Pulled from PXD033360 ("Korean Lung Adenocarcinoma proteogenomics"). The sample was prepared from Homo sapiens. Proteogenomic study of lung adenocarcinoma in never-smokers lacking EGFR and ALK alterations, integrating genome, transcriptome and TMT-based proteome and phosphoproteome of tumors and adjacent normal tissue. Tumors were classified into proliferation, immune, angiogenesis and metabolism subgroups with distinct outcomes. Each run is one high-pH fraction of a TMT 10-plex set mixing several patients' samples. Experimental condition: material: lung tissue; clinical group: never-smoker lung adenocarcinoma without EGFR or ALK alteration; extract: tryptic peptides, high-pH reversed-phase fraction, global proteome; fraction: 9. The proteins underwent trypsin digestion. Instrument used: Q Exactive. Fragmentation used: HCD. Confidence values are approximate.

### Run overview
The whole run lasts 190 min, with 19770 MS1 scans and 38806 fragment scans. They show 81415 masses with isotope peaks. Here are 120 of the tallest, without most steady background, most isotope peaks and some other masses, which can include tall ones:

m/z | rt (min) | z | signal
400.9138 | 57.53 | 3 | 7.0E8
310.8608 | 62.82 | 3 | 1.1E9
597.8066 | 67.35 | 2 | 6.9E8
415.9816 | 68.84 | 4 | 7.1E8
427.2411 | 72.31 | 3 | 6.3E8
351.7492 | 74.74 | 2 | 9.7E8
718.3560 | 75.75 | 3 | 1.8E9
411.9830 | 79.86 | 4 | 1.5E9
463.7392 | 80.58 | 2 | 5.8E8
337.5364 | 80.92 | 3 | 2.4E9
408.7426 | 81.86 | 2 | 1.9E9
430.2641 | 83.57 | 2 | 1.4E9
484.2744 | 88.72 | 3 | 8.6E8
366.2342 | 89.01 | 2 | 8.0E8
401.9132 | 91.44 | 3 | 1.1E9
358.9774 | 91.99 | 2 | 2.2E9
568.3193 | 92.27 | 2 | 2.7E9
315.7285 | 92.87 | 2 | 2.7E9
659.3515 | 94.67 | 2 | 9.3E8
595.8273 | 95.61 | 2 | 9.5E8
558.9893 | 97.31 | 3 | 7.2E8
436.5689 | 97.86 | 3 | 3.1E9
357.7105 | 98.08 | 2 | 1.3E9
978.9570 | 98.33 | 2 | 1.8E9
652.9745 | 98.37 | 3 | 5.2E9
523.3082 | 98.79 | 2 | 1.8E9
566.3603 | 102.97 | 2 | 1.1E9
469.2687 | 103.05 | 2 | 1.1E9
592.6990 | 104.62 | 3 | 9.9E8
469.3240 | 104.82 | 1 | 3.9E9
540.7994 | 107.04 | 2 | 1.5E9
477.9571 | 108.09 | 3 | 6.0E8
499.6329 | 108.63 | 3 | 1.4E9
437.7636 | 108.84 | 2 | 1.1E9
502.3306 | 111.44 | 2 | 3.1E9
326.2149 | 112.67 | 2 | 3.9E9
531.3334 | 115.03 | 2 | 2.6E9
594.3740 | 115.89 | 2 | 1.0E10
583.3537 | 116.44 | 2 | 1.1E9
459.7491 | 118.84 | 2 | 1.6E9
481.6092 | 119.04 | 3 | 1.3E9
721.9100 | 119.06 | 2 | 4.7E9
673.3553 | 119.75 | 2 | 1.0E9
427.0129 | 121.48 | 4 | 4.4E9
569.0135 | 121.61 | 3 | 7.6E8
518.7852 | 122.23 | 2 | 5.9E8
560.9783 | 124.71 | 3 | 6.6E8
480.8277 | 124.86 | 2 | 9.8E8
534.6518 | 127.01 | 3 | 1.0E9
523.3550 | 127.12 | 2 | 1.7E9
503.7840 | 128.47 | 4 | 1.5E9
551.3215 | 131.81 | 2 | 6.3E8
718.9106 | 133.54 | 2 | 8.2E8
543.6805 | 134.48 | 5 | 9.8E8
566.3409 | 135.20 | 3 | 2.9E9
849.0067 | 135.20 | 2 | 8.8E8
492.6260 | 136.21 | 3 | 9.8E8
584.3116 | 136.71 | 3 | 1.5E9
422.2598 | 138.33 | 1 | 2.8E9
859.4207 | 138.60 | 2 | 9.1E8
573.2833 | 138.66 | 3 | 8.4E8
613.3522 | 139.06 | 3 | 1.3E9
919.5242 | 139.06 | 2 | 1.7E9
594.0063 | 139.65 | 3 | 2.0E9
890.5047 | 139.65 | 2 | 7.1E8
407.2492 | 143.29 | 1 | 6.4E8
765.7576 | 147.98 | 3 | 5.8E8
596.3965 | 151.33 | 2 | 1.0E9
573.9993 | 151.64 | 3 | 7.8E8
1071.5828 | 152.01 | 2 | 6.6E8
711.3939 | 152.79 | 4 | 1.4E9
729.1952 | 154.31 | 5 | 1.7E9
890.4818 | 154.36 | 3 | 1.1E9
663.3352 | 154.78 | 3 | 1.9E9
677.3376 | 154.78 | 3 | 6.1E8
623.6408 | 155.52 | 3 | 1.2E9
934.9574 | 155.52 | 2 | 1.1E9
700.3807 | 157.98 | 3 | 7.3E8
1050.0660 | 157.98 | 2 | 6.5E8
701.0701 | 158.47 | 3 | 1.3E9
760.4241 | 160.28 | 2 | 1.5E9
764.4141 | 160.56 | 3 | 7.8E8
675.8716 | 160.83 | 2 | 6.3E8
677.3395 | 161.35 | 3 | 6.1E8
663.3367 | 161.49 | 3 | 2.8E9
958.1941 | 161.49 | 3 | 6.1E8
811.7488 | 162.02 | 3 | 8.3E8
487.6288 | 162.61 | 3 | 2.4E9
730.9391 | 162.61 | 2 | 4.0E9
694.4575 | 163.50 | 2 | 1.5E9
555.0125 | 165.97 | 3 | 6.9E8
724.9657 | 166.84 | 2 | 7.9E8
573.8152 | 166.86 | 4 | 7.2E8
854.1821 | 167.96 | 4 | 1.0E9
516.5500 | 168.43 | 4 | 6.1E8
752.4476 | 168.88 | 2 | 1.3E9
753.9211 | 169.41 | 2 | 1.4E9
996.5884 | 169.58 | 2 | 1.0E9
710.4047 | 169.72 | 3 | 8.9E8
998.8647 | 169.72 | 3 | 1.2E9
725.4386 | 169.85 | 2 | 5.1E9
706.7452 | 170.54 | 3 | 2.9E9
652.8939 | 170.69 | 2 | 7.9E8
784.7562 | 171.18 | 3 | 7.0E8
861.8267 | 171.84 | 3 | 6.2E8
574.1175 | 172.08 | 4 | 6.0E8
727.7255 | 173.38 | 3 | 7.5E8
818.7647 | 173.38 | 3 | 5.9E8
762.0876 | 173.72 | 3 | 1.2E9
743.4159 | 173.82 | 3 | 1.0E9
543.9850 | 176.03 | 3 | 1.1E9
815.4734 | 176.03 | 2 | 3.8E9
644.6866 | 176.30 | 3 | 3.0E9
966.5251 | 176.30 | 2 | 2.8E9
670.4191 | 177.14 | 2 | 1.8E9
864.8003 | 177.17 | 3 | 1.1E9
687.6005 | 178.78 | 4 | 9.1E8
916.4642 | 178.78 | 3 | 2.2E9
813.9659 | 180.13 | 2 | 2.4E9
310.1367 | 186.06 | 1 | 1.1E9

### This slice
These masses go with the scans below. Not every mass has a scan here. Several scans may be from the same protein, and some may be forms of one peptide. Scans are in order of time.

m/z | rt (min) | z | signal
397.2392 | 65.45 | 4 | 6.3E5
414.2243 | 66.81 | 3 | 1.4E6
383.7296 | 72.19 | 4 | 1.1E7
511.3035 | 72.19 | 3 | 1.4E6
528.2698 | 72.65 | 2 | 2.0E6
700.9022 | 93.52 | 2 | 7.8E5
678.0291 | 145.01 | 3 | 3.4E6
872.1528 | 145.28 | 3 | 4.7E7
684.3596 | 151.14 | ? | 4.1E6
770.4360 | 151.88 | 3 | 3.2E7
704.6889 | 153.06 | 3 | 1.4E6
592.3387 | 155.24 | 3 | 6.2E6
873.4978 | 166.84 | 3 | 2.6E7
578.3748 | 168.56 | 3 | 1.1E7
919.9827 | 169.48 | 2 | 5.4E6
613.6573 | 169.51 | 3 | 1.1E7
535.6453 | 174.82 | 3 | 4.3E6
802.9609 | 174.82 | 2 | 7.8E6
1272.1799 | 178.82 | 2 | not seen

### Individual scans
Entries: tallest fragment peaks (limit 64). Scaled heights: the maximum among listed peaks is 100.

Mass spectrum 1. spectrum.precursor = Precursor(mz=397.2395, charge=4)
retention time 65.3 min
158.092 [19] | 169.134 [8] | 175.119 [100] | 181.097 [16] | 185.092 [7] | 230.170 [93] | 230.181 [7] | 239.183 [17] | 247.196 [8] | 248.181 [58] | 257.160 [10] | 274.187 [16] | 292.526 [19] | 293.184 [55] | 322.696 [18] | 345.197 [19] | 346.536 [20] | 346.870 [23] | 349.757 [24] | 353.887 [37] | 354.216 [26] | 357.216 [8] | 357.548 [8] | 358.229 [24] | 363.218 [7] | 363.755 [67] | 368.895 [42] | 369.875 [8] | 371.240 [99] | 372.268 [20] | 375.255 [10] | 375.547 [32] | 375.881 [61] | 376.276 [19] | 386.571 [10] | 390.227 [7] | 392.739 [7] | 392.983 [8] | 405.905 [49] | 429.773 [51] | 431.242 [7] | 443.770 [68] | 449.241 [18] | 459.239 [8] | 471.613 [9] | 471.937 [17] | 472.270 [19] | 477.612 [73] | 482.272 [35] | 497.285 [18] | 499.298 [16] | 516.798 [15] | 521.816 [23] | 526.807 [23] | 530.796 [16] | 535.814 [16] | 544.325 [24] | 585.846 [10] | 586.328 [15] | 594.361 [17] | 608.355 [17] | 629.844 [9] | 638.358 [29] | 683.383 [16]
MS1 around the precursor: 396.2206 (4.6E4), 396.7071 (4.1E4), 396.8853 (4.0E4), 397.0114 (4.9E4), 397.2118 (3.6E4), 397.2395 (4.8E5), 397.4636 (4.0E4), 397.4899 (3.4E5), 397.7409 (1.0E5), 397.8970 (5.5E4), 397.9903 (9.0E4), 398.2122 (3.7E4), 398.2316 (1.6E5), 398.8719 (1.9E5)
Best hit: (tmt)-RK(tmt)C(cam)PSQPVR
Confidence in the match: 99%
Could also be: none
Matched peaks: y1 = 175.119 | y2 = 274.187 | y3 = 371.240 | y4 = 499.298 | y5 = 586.328 | y6 = 683.383 | b2^2 = 372.268 | b5^2 = 544.325 | b5^3 = 363.218 | b6^2 = 608.355 | b6^3 = 405.905 | y1-17 = 158.092 | y2-17 = 257.160 | y3-17 = 354.216 | y4-17 = 482.272 | b2-17^2 = 363.755 | b3-17^2 = 443.770 | b5-17^2 = 535.814 | precursor-18^4 = 392.739 | precursor-17^4 = 392.983 | whole tag = 230.170

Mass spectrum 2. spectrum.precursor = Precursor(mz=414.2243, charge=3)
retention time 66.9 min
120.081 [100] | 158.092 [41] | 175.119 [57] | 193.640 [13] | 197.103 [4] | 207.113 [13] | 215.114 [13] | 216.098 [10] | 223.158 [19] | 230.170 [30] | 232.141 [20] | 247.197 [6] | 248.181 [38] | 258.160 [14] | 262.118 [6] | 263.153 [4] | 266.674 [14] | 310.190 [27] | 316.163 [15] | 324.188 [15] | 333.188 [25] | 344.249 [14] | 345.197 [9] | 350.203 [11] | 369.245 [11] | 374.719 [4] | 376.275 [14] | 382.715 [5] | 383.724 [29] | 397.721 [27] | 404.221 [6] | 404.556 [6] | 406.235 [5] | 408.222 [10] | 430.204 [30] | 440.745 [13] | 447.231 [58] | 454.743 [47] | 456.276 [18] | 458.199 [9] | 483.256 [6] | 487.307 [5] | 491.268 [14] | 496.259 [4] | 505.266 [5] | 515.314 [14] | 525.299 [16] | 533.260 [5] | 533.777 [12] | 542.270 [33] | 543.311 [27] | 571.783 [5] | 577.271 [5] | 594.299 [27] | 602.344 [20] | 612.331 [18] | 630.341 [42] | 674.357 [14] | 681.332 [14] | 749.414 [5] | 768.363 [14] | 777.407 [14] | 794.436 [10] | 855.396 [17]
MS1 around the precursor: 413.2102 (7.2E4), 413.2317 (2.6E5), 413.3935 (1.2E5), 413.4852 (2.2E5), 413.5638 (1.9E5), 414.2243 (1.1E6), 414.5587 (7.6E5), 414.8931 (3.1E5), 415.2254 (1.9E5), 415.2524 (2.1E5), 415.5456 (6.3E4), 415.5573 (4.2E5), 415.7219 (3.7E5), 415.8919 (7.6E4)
Best hit: (tmt)-RSSSFNTGR
Confidence in the match: 99%
Could also be: none
Matched peaks: y1 = 175.119 | y2 = 232.141 | y3 = 333.188 | y4 = 447.231 | y5 = 594.299 | y6 = 681.332 | y7 = 768.363 | y8 = 855.396 | b1^2 = 193.640 | b4^2 = 324.188 | b5 = 794.436 | b5^2 = 397.721 | b6^2 = 454.743 | b7^2 = 505.266 | b8^2 = 533.777 | y1-17 = 158.092 | y2-17 = 215.114 | y3-17 = 316.163 | y4-17 = 430.204 | y5-17 = 577.271 | b2-17 = 456.276 | b3-17 = 543.311 | b4-17 = 630.341 | b5-17 = 777.407 | b7-18^2 = 496.259 | precursor-18^3 = 408.222 | int. NT = 216.098 | int. FN = 262.118 | imm F = 120.081 | whole tag = 230.170

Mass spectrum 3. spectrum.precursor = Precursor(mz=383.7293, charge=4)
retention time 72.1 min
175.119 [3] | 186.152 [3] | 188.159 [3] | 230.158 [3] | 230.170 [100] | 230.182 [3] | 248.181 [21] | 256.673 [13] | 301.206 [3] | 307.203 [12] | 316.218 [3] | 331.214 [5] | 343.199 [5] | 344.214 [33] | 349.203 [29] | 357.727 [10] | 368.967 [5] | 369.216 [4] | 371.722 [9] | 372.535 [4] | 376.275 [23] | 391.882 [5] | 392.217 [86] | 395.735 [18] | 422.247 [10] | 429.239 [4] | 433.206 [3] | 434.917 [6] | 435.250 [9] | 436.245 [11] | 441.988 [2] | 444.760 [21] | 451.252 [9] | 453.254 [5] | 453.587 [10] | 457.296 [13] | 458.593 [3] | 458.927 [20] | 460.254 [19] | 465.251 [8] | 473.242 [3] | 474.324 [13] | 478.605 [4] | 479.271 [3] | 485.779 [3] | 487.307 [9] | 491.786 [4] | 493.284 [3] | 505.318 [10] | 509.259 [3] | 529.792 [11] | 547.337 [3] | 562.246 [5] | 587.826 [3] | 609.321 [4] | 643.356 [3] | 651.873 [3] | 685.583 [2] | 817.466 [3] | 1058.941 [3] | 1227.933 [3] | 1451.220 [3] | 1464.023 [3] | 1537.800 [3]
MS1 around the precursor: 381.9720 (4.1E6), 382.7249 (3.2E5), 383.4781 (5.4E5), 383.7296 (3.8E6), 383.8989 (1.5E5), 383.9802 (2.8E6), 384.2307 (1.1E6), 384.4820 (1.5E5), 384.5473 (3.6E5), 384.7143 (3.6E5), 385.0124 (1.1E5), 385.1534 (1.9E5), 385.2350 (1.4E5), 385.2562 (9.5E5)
Best hit: (tmt)-NLREEREK(tmt)
Confidence in the match: 99%
Could also be: none
Matched peaks: y1 = 376.275 | y2 = 505.318 | y3^2 = 331.214 | y4^2 = 395.735 | y5^2 = 460.254 | b1 = 344.214 | b2 = 457.296 | b3^2 = 307.203 | b4^2 = 371.722 | b5^2 = 436.245 | b6^3 = 343.199 | y2-18 = 487.307 | y5-18^2 = 451.252 | y6-17^2 = 529.792 | a1 = 316.218 | whole tag = 230.170

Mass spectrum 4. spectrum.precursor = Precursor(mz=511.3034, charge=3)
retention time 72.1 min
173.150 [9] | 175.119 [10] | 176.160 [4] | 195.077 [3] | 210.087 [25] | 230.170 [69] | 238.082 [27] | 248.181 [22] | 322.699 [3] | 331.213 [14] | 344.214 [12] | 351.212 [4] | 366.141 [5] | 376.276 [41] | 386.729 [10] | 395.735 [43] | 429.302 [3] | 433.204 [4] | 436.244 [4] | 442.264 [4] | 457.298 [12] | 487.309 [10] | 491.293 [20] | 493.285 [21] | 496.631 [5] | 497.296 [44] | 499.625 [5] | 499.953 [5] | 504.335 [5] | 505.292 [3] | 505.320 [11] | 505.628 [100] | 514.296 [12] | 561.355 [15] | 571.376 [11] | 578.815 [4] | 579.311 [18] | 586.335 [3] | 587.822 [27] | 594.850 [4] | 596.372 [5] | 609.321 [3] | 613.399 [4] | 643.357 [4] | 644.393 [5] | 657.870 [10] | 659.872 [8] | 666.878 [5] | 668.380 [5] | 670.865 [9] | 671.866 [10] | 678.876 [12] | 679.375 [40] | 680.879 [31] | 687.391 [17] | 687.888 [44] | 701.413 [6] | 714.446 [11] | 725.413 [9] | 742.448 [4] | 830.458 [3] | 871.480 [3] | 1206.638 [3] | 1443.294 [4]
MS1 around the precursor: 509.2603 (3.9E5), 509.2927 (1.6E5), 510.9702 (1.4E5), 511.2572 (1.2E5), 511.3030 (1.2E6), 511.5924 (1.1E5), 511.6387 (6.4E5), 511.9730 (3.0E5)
The same neutral mass as scan 3, in a different charge state and at about the same time. The peaks in common include that scan's b1, b2, b5^2, y1, y2, y3^2 and y4^2.
Best hit: (tmt)-NLREEREK(tmt)
Confidence in the match: 99%
Could also be: none
Matched peaks: y1 = 376.276 | y2 = 505.320 | y3^2 = 331.213 | y4^2 = 395.735 | y7^2 = 594.850 | b1 = 344.214 | b2 = 457.298 | b3 = 613.399 | b4 = 742.448 | b5 = 871.480 | b5^2 = 436.244 | b6^2 = 514.296 | b7^2 = 578.815 | y2-18 = 487.309 | y3-17 = 644.393 | y3-17^2 = 322.699 | y4-18^2 = 386.729 | y7-17^2 = 586.335 | b3-17 = 596.372 | b4-17 = 725.413 | a2 = 429.302 | a4 = 714.446 | precursor-17^3 = 505.628 | whole tag = 230.170

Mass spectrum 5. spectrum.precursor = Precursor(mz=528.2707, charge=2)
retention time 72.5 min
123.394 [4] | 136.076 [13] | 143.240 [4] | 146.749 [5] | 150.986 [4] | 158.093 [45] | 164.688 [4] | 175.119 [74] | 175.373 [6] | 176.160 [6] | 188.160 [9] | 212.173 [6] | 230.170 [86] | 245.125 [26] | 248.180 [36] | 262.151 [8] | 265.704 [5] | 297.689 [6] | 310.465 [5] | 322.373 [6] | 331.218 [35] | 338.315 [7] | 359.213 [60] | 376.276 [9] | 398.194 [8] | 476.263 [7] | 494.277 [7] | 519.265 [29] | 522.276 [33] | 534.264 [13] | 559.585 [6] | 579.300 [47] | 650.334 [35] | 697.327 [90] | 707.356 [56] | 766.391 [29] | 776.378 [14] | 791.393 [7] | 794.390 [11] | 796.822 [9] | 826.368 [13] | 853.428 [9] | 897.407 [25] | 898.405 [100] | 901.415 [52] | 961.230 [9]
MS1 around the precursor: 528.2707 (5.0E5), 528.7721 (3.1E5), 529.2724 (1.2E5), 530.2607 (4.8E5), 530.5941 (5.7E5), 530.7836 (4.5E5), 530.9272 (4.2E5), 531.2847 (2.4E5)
Best hit: (tmt)-EYGAGSSR
Confidence in the match: 99%
Could also be: none
Matched peaks: y1 = 175.119 | y2 = 262.151 | y6 = 534.264 | y7 = 697.327 | b1 = 359.213 | b2 = 522.276 | b3 = 579.300 | b4 = 650.334 | b5 = 707.356 | b6 = 794.390 | y1-17 = 158.093 | y2-17 = 245.125 | b6-18 = 776.378 | a1 = 331.218 | a2 = 494.277 | a6 = 766.391 | precursor-18^2 = 519.265 | imm Y = 136.076 | whole tag = 230.170

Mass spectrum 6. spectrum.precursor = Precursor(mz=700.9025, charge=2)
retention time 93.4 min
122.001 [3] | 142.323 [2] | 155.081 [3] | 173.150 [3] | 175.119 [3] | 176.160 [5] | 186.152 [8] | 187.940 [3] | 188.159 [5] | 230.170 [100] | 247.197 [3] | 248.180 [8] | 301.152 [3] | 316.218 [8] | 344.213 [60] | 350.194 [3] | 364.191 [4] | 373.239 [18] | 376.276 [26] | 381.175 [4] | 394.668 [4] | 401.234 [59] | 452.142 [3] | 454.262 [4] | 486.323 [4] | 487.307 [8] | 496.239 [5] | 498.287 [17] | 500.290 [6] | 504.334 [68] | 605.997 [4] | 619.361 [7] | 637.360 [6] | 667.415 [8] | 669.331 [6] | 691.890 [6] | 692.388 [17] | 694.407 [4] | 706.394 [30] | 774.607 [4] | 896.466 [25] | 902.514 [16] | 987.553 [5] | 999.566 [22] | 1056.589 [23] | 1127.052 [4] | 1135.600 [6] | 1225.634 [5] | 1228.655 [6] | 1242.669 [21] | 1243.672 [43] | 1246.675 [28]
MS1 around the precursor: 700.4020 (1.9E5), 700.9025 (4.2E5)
Best hit: (tmt)-NGPPVSDQK(tmt) via the M+1 peak
Confidence in the match: 99%
Could also be: none
Matched peaks: y1 = 376.276 | y2 = 504.334 | y3 = 619.361 | y4 = 706.394 | y6 = 902.514 | y7 = 999.566 | y7^2 = 500.290 | y8 = 1056.589 | b1 = 344.213 | b2 = 401.234 | b3 = 498.287 | b5 = 694.407 | b7 = 896.466 | y2-18 = 486.323 | y2-17 = 487.307 | a1 = 316.218 | a2 = 373.239 | precursor-17^2 = 691.890 | int. GP = 155.081 | int. PPVSD = 496.239 | whole tag = 230.170 | precursor-17^2 13C = 692.388

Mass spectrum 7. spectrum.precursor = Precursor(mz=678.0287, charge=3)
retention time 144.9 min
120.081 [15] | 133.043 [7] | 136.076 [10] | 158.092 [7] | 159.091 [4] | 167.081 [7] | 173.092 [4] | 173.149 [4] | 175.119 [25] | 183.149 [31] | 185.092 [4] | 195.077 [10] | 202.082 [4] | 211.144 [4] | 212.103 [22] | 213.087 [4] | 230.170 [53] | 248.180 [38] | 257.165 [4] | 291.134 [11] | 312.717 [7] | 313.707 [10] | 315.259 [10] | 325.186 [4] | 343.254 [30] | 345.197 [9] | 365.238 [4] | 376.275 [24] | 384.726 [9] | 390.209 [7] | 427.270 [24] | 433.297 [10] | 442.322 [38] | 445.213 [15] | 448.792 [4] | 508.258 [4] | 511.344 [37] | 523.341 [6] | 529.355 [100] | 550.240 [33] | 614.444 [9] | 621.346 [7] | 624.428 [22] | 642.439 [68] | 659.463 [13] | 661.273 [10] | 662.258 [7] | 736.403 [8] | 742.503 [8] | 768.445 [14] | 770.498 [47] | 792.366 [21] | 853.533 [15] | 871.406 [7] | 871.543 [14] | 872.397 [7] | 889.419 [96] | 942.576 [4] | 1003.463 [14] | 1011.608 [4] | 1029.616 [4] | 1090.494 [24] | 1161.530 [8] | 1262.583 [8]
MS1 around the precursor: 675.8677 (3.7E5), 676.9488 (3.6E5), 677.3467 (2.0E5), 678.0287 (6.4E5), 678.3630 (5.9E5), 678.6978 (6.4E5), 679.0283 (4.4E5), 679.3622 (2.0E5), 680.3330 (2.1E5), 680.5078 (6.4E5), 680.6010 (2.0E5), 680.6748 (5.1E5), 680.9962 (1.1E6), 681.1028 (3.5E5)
Best hit: (tmt)-IVSLQTASNPIEC(cam)SQR
Confidence in the match: 99%
Could also be: none
Matched peaks: y1 = 175.119 | y3 = 390.209 | y4 = 550.240 | y6 = 792.366 | y7 = 889.419 | y7^2 = 445.213 | y8 = 1003.463 | y9 = 1090.494 | y10 = 1161.530 | y11 = 1262.583 | b1 = 343.254 | b2 = 442.322 | b3 = 529.355 | b4 = 642.439 | b5 = 770.498 | b6 = 871.543 | b7 = 942.576 | b8 = 1029.616 | y1-17 = 158.092 | y5-18 = 661.273 | y5-17 = 662.258 | y7-18 = 871.406 | y7-17 = 872.397 | b3-18 = 511.344 | b4-18 = 624.428 | b6-18 = 853.533 | b8-18 = 1011.608 | a1 = 315.259 | a4 = 614.444 | a5 = 742.503 | int. TA = 173.092 | int. PI-28 = 183.149 | int. SN = 202.082 | int. PI = 211.144 | int. NP = 212.103 | int. NPI = 325.186 | imm C(cam) = 133.043 | whole tag = 230.170

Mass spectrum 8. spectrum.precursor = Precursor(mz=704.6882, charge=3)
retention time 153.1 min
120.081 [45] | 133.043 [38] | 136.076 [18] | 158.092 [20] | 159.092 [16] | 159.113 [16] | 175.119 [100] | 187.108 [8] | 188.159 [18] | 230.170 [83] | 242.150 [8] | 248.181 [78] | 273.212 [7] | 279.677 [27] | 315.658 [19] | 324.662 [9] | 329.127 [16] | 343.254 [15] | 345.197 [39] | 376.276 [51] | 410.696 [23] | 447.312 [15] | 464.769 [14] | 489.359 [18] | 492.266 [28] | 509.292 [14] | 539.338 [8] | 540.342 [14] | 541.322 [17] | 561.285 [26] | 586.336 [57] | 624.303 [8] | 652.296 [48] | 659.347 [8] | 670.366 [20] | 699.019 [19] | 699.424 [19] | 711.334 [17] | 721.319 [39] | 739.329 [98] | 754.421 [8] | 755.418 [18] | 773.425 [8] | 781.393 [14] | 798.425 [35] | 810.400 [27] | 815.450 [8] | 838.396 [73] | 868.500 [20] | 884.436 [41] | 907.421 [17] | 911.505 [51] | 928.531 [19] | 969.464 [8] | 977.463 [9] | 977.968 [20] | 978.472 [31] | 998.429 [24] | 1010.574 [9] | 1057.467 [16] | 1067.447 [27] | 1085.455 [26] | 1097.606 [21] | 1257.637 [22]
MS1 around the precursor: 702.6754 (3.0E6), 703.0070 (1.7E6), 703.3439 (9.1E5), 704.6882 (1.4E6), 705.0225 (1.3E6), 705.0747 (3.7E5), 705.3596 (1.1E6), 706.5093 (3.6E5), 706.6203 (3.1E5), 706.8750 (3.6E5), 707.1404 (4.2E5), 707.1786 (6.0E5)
Best hit: (tmt)-DFC(cam)SVC(cam)SVLQENLRR
Confidence in the match: 99%
Could also be: none
Matched peaks: y1 = 175.119 | y4^2 = 279.677 | y6 = 815.450 | y7 = 928.531 | y7^2 = 464.769 | y14^2 = 884.436 | b1 = 345.197 | b2 = 492.266 | b3 = 652.296 | b4 = 739.329 | b5 = 838.396 | b6 = 998.429 | b7 = 1085.455 | y1-17 = 158.092 | y4-17 = 541.322 | y5-17 = 670.366 | y6-17 = 798.425 | y7-17 = 911.505 | y8-17 = 1010.574 | y9-17 = 1097.606 | y10-17 = 1257.637 | b4-18 = 721.319 | b7-18 = 1067.447 | a3 = 624.303 | a4 = 711.334 | a5 = 810.400 | a7 = 1057.467 | precursor-17^3 = 699.019 | int. SV-28 = 159.113 | int. SV = 187.108 | int. LQ = 242.150 | imm F = 120.081 | imm C(cam) = 133.043 | whole tag = 230.170

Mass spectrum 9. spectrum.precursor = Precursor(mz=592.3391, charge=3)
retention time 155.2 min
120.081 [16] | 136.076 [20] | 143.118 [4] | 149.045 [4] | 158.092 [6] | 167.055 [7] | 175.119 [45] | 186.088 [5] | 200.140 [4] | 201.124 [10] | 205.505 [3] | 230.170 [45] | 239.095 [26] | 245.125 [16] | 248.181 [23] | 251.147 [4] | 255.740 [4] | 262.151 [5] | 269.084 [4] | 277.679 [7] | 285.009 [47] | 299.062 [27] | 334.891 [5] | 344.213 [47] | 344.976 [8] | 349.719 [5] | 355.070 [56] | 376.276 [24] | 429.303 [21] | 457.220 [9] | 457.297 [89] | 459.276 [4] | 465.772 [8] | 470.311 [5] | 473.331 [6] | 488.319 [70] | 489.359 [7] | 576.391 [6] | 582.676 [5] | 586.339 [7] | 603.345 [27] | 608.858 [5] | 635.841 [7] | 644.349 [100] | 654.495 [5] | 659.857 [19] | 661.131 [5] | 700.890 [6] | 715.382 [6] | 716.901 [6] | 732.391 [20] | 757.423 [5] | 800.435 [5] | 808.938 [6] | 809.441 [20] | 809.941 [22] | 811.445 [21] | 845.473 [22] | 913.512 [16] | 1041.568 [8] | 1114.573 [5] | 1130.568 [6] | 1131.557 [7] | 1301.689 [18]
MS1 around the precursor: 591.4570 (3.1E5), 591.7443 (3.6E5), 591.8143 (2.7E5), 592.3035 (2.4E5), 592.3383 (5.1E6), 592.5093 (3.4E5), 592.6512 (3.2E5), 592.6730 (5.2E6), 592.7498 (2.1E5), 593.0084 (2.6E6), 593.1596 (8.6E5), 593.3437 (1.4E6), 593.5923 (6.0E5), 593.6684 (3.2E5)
Best hit: (tmt)-NLPYGRLEDILSR
Confidence in the match: 99%
Could also be: none
Matched peaks: y1 = 175.119 | y2 = 262.151 | y4 = 488.319 | y5 = 603.345 | y6 = 732.391 | y7 = 845.473 | y11^2 = 659.857 | b1 = 344.213 | b2 = 457.297 | b6^2 = 465.772 | b9^2 = 644.349 | b10^2 = 700.890 | y1-17 = 158.092 | y2-17 = 245.125 | y4-18 = 470.311 | y9-17 = 1041.568 | y11-17 = 1301.689 | b6-17 = 913.512 | b9-17^2 = 635.841 | a2 = 429.303 | precursor-18^3 = 586.339 | int. LS = 201.124 | imm Y = 136.076 | whole tag = 230.170

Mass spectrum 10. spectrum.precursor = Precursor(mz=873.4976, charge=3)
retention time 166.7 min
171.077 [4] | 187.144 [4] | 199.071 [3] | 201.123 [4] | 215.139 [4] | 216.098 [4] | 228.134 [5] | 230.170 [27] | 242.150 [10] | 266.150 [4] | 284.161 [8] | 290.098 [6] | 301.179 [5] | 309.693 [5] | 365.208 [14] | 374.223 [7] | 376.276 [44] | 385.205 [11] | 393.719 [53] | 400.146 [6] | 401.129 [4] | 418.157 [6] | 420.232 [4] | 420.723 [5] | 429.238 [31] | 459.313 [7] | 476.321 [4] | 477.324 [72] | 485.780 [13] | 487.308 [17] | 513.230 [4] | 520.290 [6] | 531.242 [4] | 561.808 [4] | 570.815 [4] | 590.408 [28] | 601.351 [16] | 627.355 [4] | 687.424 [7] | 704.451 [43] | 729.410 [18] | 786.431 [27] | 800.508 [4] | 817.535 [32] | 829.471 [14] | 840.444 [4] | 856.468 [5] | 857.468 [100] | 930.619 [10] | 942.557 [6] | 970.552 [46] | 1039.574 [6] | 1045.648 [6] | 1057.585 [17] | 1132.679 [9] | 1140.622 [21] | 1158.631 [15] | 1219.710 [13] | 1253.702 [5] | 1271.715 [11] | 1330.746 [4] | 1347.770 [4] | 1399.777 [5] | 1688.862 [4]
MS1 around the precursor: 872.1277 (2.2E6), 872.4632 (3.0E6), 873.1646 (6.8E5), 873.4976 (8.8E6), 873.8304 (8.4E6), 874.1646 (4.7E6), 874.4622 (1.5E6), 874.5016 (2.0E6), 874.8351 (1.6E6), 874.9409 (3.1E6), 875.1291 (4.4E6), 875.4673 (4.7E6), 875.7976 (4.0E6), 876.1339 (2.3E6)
Best hit: (tmt)-SGLNQGAISTLQSSDILNLTK(tmt)
Confidence in the match: 99%
Could also be: none
Matched peaks: y1 = 376.276 | y2 = 477.324 | y3 = 590.408 | y4 = 704.451 | y5 = 817.535 | y6 = 930.619 | y7 = 1045.648 | y8 = 1132.679 | y9 = 1219.710 | y10 = 1347.770 | b2 = 374.223 | b3 = 487.308 | b4 = 601.351 | b5 = 729.410 | b6 = 786.431 | b7 = 857.468 | b8 = 970.552 | b9 = 1057.585 | b10 = 1158.631 | b11 = 1271.715 | b12 = 1399.777 | b15 = 1688.862 | y4-17 = 687.424 | y5-17 = 800.508 | y10-17 = 1330.746 | b7-17 = 840.444 | b9-18 = 1039.574 | b10-18 = 1140.622 | b11-18 = 1253.702 | a3 = 459.313 | a7 = 829.471 | a8 = 942.557 | int. TL-28 = 187.144 | int. IS = 201.123 | int. TL = 215.139 | int. QS = 216.098 | int. LN = 228.134 | int. LQ = 242.150 | int. SSD = 290.098 | int. QSSD = 418.157 | int. SDIL = 429.238 | whole tag = 230.170

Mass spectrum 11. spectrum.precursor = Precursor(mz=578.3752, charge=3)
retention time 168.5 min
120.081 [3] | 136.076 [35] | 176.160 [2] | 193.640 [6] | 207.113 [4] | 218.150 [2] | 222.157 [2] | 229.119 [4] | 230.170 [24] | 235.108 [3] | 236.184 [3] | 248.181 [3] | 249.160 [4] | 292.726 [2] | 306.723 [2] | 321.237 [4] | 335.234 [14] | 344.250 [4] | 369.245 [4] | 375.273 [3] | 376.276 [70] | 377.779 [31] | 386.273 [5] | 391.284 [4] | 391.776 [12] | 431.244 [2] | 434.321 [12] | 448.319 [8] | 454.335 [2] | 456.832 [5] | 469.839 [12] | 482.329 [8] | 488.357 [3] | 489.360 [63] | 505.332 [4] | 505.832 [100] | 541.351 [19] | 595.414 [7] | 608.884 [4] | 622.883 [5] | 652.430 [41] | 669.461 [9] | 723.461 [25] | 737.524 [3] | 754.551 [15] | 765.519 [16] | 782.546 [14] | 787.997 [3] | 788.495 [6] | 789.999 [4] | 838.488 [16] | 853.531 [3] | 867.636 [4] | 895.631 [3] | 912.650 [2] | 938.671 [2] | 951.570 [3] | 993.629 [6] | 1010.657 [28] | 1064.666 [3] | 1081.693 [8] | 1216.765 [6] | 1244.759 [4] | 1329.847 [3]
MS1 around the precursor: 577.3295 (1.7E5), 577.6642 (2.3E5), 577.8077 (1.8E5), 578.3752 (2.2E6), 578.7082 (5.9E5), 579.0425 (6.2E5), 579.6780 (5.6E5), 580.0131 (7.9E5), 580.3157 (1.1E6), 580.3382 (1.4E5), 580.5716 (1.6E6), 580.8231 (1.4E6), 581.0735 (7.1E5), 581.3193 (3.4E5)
Best hit: (tmt)-RILGLLDAYLK(tmt)
Confidence in the match: 99%
Could also be: none
Matched peaks: y1 = 376.276 | y2 = 489.360 | y3 = 652.430 | y4 = 723.461 | y5 = 838.488 | y6 = 951.570 | b1 = 386.273 | b1^2 = 193.640 | b3^2 = 306.723 | b4 = 669.461 | b4^2 = 335.234 | b5 = 782.546 | b5^2 = 391.776 | b6 = 895.631 | b6^2 = 448.319 | b7 = 1010.657 | b7^2 = 505.832 | b8 = 1081.693 | b8^2 = 541.351 | b9 = 1244.759 | b9^2 = 622.883 | y9-18^2 = 608.884 | y10-18 = 1329.847 | b2-17 = 482.329 | b3-17 = 595.414 | b5-17 = 765.519 | b7-17 = 993.629 | a5 = 754.551 | a6 = 867.636 | a9 = 1216.765 | int. AY-28 = 207.113 | int. LD = 229.119 | int. AY = 235.108 | imm Y = 136.076 | whole tag = 230.170

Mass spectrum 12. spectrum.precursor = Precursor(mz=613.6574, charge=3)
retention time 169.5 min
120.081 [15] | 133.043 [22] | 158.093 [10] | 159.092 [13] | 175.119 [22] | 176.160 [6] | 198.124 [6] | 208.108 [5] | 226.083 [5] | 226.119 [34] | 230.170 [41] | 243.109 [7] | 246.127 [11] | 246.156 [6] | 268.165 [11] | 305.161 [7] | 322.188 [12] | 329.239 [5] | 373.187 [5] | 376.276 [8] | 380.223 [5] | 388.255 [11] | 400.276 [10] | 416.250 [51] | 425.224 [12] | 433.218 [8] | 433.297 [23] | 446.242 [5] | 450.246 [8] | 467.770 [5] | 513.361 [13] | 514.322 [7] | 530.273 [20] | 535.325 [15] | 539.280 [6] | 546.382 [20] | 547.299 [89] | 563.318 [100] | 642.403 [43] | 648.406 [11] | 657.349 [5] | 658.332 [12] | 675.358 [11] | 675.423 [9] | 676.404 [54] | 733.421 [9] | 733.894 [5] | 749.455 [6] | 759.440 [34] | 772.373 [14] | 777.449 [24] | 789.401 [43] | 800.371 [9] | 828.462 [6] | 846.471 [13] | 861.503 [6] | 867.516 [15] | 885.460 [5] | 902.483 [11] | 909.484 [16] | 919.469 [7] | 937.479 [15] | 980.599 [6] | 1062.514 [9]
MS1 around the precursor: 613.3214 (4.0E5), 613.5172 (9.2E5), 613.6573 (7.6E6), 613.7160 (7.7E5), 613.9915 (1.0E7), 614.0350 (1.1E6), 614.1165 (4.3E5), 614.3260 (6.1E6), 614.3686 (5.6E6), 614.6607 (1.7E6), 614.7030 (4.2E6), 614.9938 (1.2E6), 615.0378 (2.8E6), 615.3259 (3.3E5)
Best hit: (tmt)-WFLTC(cam)INQPQFR
Confidence in the match: 99%
Could also be: none
Matched peaks: y1 = 175.119 | y2 = 322.188 | y3 = 450.246 | y4 = 547.299 | y5 = 675.358 | y6 = 789.401 | y7 = 902.483 | y8 = 1062.514 | b1 = 416.250 | b2 = 563.318 | b3 = 676.404 | b4 = 777.449 | b5 = 937.479 | y1-17 = 158.093 | y2-17 = 305.161 | y3-17 = 433.218 | y4-17 = 530.273 | y5-17 = 658.332 | y6-17 = 772.373 | y7-17 = 885.460 | b4-18 = 759.440 | b5-18 = 919.469 | a1 = 388.255 | a2 = 535.325 | a3 = 648.406 | a4 = 749.455 | a5 = 909.484 | int. QP-28 = 198.124 | int. QP = 226.119 | int. NQ = 243.109 | int. PQF = 373.187 | imm F = 120.081 | imm C(cam) = 133.043 | imm W = 159.092 | whole tag = 230.170
Likely co-fragmented peptide: (tmt)-VALEPQLWELGK(tmt) [z=3] - y1 = 376.276 | b2 = 400.276 | y2 = 433.297 | b3 = 513.361 | y3 = 546.382 | b4 = 642.403 | y4 = 675.423 | y5 = 861.503 | b6 = 867.516 | b7 = 980.599

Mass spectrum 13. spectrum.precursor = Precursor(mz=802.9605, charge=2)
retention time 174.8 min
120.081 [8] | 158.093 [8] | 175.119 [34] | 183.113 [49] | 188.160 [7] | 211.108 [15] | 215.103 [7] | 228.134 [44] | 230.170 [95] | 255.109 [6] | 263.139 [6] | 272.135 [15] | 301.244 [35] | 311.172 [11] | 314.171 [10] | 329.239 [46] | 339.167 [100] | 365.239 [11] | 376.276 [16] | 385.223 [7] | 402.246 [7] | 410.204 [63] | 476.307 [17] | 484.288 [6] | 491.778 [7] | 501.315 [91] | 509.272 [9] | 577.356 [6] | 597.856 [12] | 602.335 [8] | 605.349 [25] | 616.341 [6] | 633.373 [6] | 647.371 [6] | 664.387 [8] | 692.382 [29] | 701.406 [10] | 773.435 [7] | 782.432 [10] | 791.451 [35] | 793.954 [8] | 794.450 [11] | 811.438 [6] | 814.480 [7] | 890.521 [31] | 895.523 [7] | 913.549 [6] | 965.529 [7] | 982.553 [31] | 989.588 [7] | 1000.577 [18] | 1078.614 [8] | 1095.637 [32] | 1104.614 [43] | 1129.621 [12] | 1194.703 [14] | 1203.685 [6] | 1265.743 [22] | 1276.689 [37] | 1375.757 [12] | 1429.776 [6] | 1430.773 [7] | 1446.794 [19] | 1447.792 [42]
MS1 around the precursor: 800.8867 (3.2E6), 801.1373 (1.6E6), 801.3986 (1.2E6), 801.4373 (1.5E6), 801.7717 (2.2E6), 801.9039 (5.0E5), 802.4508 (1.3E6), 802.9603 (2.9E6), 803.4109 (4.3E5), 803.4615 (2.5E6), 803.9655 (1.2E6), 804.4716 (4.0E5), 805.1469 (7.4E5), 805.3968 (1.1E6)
Best hit: (tmt)-VFESVVVDVLNR
Confidence in the match: 99%
Could also be: none
Matched peaks: y1 = 175.119 | y3 = 402.246 | y4 = 501.315 | y5 = 616.341 | y7 = 814.480 | y8 = 913.549 | y9 = 1000.577 | y10 = 1129.621 | y11 = 1276.689 | b1 = 329.239 | b2 = 476.307 | b3 = 605.349 | b4 = 692.382 | b5 = 791.451 | b6 = 890.521 | b7 = 989.588 | b8 = 1104.614 | b9 = 1203.685 | y1-17 = 158.093 | y2-17 = 272.135 | y3-17 = 385.223 | y4-17 = 484.288 | b5-18 = 773.435 | a1 = 301.244 | a3 = 577.356 | a4 = 664.387 | precursor-18^2 = 793.954 | precursor-17^2 = 794.450 | int. VD = 215.103 | int. LN = 228.134 | int. VVD = 314.171 | imm F = 120.081 | whole tag = 230.170

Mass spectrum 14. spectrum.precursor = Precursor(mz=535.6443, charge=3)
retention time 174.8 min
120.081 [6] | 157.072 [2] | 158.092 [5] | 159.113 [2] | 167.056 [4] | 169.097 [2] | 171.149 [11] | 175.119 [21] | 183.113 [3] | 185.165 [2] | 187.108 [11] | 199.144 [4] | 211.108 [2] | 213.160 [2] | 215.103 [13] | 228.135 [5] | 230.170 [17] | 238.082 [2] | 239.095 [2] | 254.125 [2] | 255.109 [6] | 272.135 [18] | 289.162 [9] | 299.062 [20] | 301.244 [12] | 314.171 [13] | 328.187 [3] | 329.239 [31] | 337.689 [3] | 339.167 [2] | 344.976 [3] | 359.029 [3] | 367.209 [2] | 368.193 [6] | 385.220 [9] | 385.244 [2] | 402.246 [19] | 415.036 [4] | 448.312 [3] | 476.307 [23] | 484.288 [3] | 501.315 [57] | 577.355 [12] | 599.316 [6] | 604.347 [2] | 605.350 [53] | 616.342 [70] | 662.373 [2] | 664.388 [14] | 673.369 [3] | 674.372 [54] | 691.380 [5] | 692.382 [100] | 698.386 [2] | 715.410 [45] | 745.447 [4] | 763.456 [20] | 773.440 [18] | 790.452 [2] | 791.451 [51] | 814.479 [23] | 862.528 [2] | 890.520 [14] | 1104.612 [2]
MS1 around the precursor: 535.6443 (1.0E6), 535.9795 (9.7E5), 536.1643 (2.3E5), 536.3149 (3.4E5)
Same neutral mass as scan 13, in a different charge state and at about the same time. The peaks in common include scan 13's b5, b6, b8, y1, y3, y4, y5 and y7.
Best hit: (tmt)-VFESVVVDVLNR
Confidence in the match: 99%
Could also be: none
Matched peaks: y1 = 175.119 | y2 = 289.162 | y3 = 402.246 | y4 = 501.315 | y5 = 616.342 | y6 = 715.410 | y7 = 814.479 | b1 = 329.239 | b2 = 476.307 | b3 = 605.350 | b4 = 692.382 | b5 = 791.451 | b6 = 890.520 | b8 = 1104.612 | y1-17 = 158.092 | y2-17 = 272.135 | y3-17 = 385.220 | y4-17 = 484.288 | y5-17 = 599.316 | y6-17 = 698.386 | b4-18 = 674.372 | b5-18 = 773.440 | a1 = 301.244 | a2 = 448.312 | a3 = 577.355 | a4 = 664.388 | a5 = 763.456 | a6 = 862.528 | int. SV-28 = 159.113 | int. SV-18 = 169.097 | int. VV-28 = 171.149 | int. VL-28 = 185.165 | int. SV = 187.108 | int. VV = 199.144 | int. VL = 213.160 | int. VD = 215.103 | int. LN = 228.135 | int. VVD = 314.171 | int. DVL = 328.187 | int. SVVV = 385.244 | imm F = 120.081 | whole tag = 230.170

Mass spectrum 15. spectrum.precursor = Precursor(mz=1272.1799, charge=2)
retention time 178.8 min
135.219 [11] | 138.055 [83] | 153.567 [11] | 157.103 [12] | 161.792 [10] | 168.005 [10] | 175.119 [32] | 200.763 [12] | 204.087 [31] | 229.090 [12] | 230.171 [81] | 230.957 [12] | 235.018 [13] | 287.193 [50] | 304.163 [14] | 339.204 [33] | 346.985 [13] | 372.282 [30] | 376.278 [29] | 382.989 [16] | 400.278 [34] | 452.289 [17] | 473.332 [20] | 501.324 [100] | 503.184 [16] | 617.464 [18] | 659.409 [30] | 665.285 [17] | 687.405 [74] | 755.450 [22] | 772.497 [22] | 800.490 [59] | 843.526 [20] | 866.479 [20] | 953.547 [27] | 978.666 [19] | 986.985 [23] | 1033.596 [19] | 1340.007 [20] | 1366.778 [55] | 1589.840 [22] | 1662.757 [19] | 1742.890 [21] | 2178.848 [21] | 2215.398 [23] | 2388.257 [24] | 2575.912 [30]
Best hit: (tmt)-GLTWLMEDTLQAPTPLQIER via the M+2 peak
Confidence in the match: 90%
Could also be: (tmt)-GLTWLMEDTLQ(deam)APTPLQIER via the M+1 peak (10%)
Matched peaks, taking the likeliest candidate: y1 = 175.119 | y2 = 304.163 | y6 = 755.450 | y8 = 953.547 | y12 = 1366.778 | b1 = 287.193 | b2 = 400.278 | b3 = 501.324 | b4 = 687.405 | b5 = 800.490 | a2 = 372.282 | a3 = 473.332 | a4 = 659.409 | a5 = 772.497 | int. PLQ = 339.204 | int. PLQI = 452.289 | whole tag = 230.171

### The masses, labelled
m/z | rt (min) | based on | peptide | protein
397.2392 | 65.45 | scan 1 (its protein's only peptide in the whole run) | (tmt)-RK(tmt)C(cam)PSQPVR | PCOLCE (rests on one peptide)
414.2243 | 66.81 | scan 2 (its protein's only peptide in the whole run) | (tmt)-RSSSFNTGR | GMDS (rests on one peptide)
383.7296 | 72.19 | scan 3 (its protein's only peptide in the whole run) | (tmt)-NLREEREK(tmt) | MIX23 (rests on one peptide)
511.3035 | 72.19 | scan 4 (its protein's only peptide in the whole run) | (tmt)-NLREEREK(tmt) | MIX23 (rests on one peptide)
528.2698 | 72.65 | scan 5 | (tmt)-EYGAGSSR | ACO1
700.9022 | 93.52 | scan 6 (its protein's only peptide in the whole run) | (tmt)-NGPPVSDQK(tmt) via the M+1 peak | NFATC2 (rests on one peptide)
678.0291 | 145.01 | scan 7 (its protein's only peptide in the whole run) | (tmt)-IVSLQTASNPIEC(cam)SQR | NFATC2 (rests on one peptide)
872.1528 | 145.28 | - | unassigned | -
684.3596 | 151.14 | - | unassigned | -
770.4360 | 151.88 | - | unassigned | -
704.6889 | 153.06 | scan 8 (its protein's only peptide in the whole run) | (tmt)-DFC(cam)SVC(cam)SVLQENLRR | RNF34 (rests on one peptide)
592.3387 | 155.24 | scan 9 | (tmt)-NLPYGRLEDILSR | HECTD1
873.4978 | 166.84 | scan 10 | (tmt)-SGLNQGAISTLQSSDILNLTK(tmt) | HECTD1
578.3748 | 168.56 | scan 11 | (tmt)-RILGLLDAYLK(tmt) | EEF1G
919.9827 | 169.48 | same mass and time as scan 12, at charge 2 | (tmt)-WFLTC(cam)INQPQFR | EEF1G
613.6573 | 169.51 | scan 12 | (tmt)-WFLTC(cam)INQPQFR | EEF1G
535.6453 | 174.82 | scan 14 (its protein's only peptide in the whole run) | (tmt)-VFESVVVDVLNR | VPS13A (rests on one peptide)
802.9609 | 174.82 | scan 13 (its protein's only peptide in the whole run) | (tmt)-VFESVVVDVLNR | VPS13A (rests on one peptide)
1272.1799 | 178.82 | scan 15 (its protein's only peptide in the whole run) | (tmt)-GLTWLMEDTLQAPTPLQIER via the M+2 peak | PLCG1 (rests on one peptide)

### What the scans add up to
- Scans 6 and 7: 2 peptides of Nuclear factor of activated T-cells, cytoplasmic 2 (NFATC2, Q13469). These scans cover residues 557-572 and 877-885 of its 925 residues.
- Scans 9 and 10: 2 peptides of E3 ubiquitin-protein ligase HECTD1 (HECTD1, Q9ULT8). These scans cover residues 1108-1120 and 1961-1981 of its 2610 residues.
- Scans 11 and 12: 2 peptides of Elongation factor 1-gamma (EEF1G, P26641). These scans cover residues 137-147 and 190-201 of its 437 residues.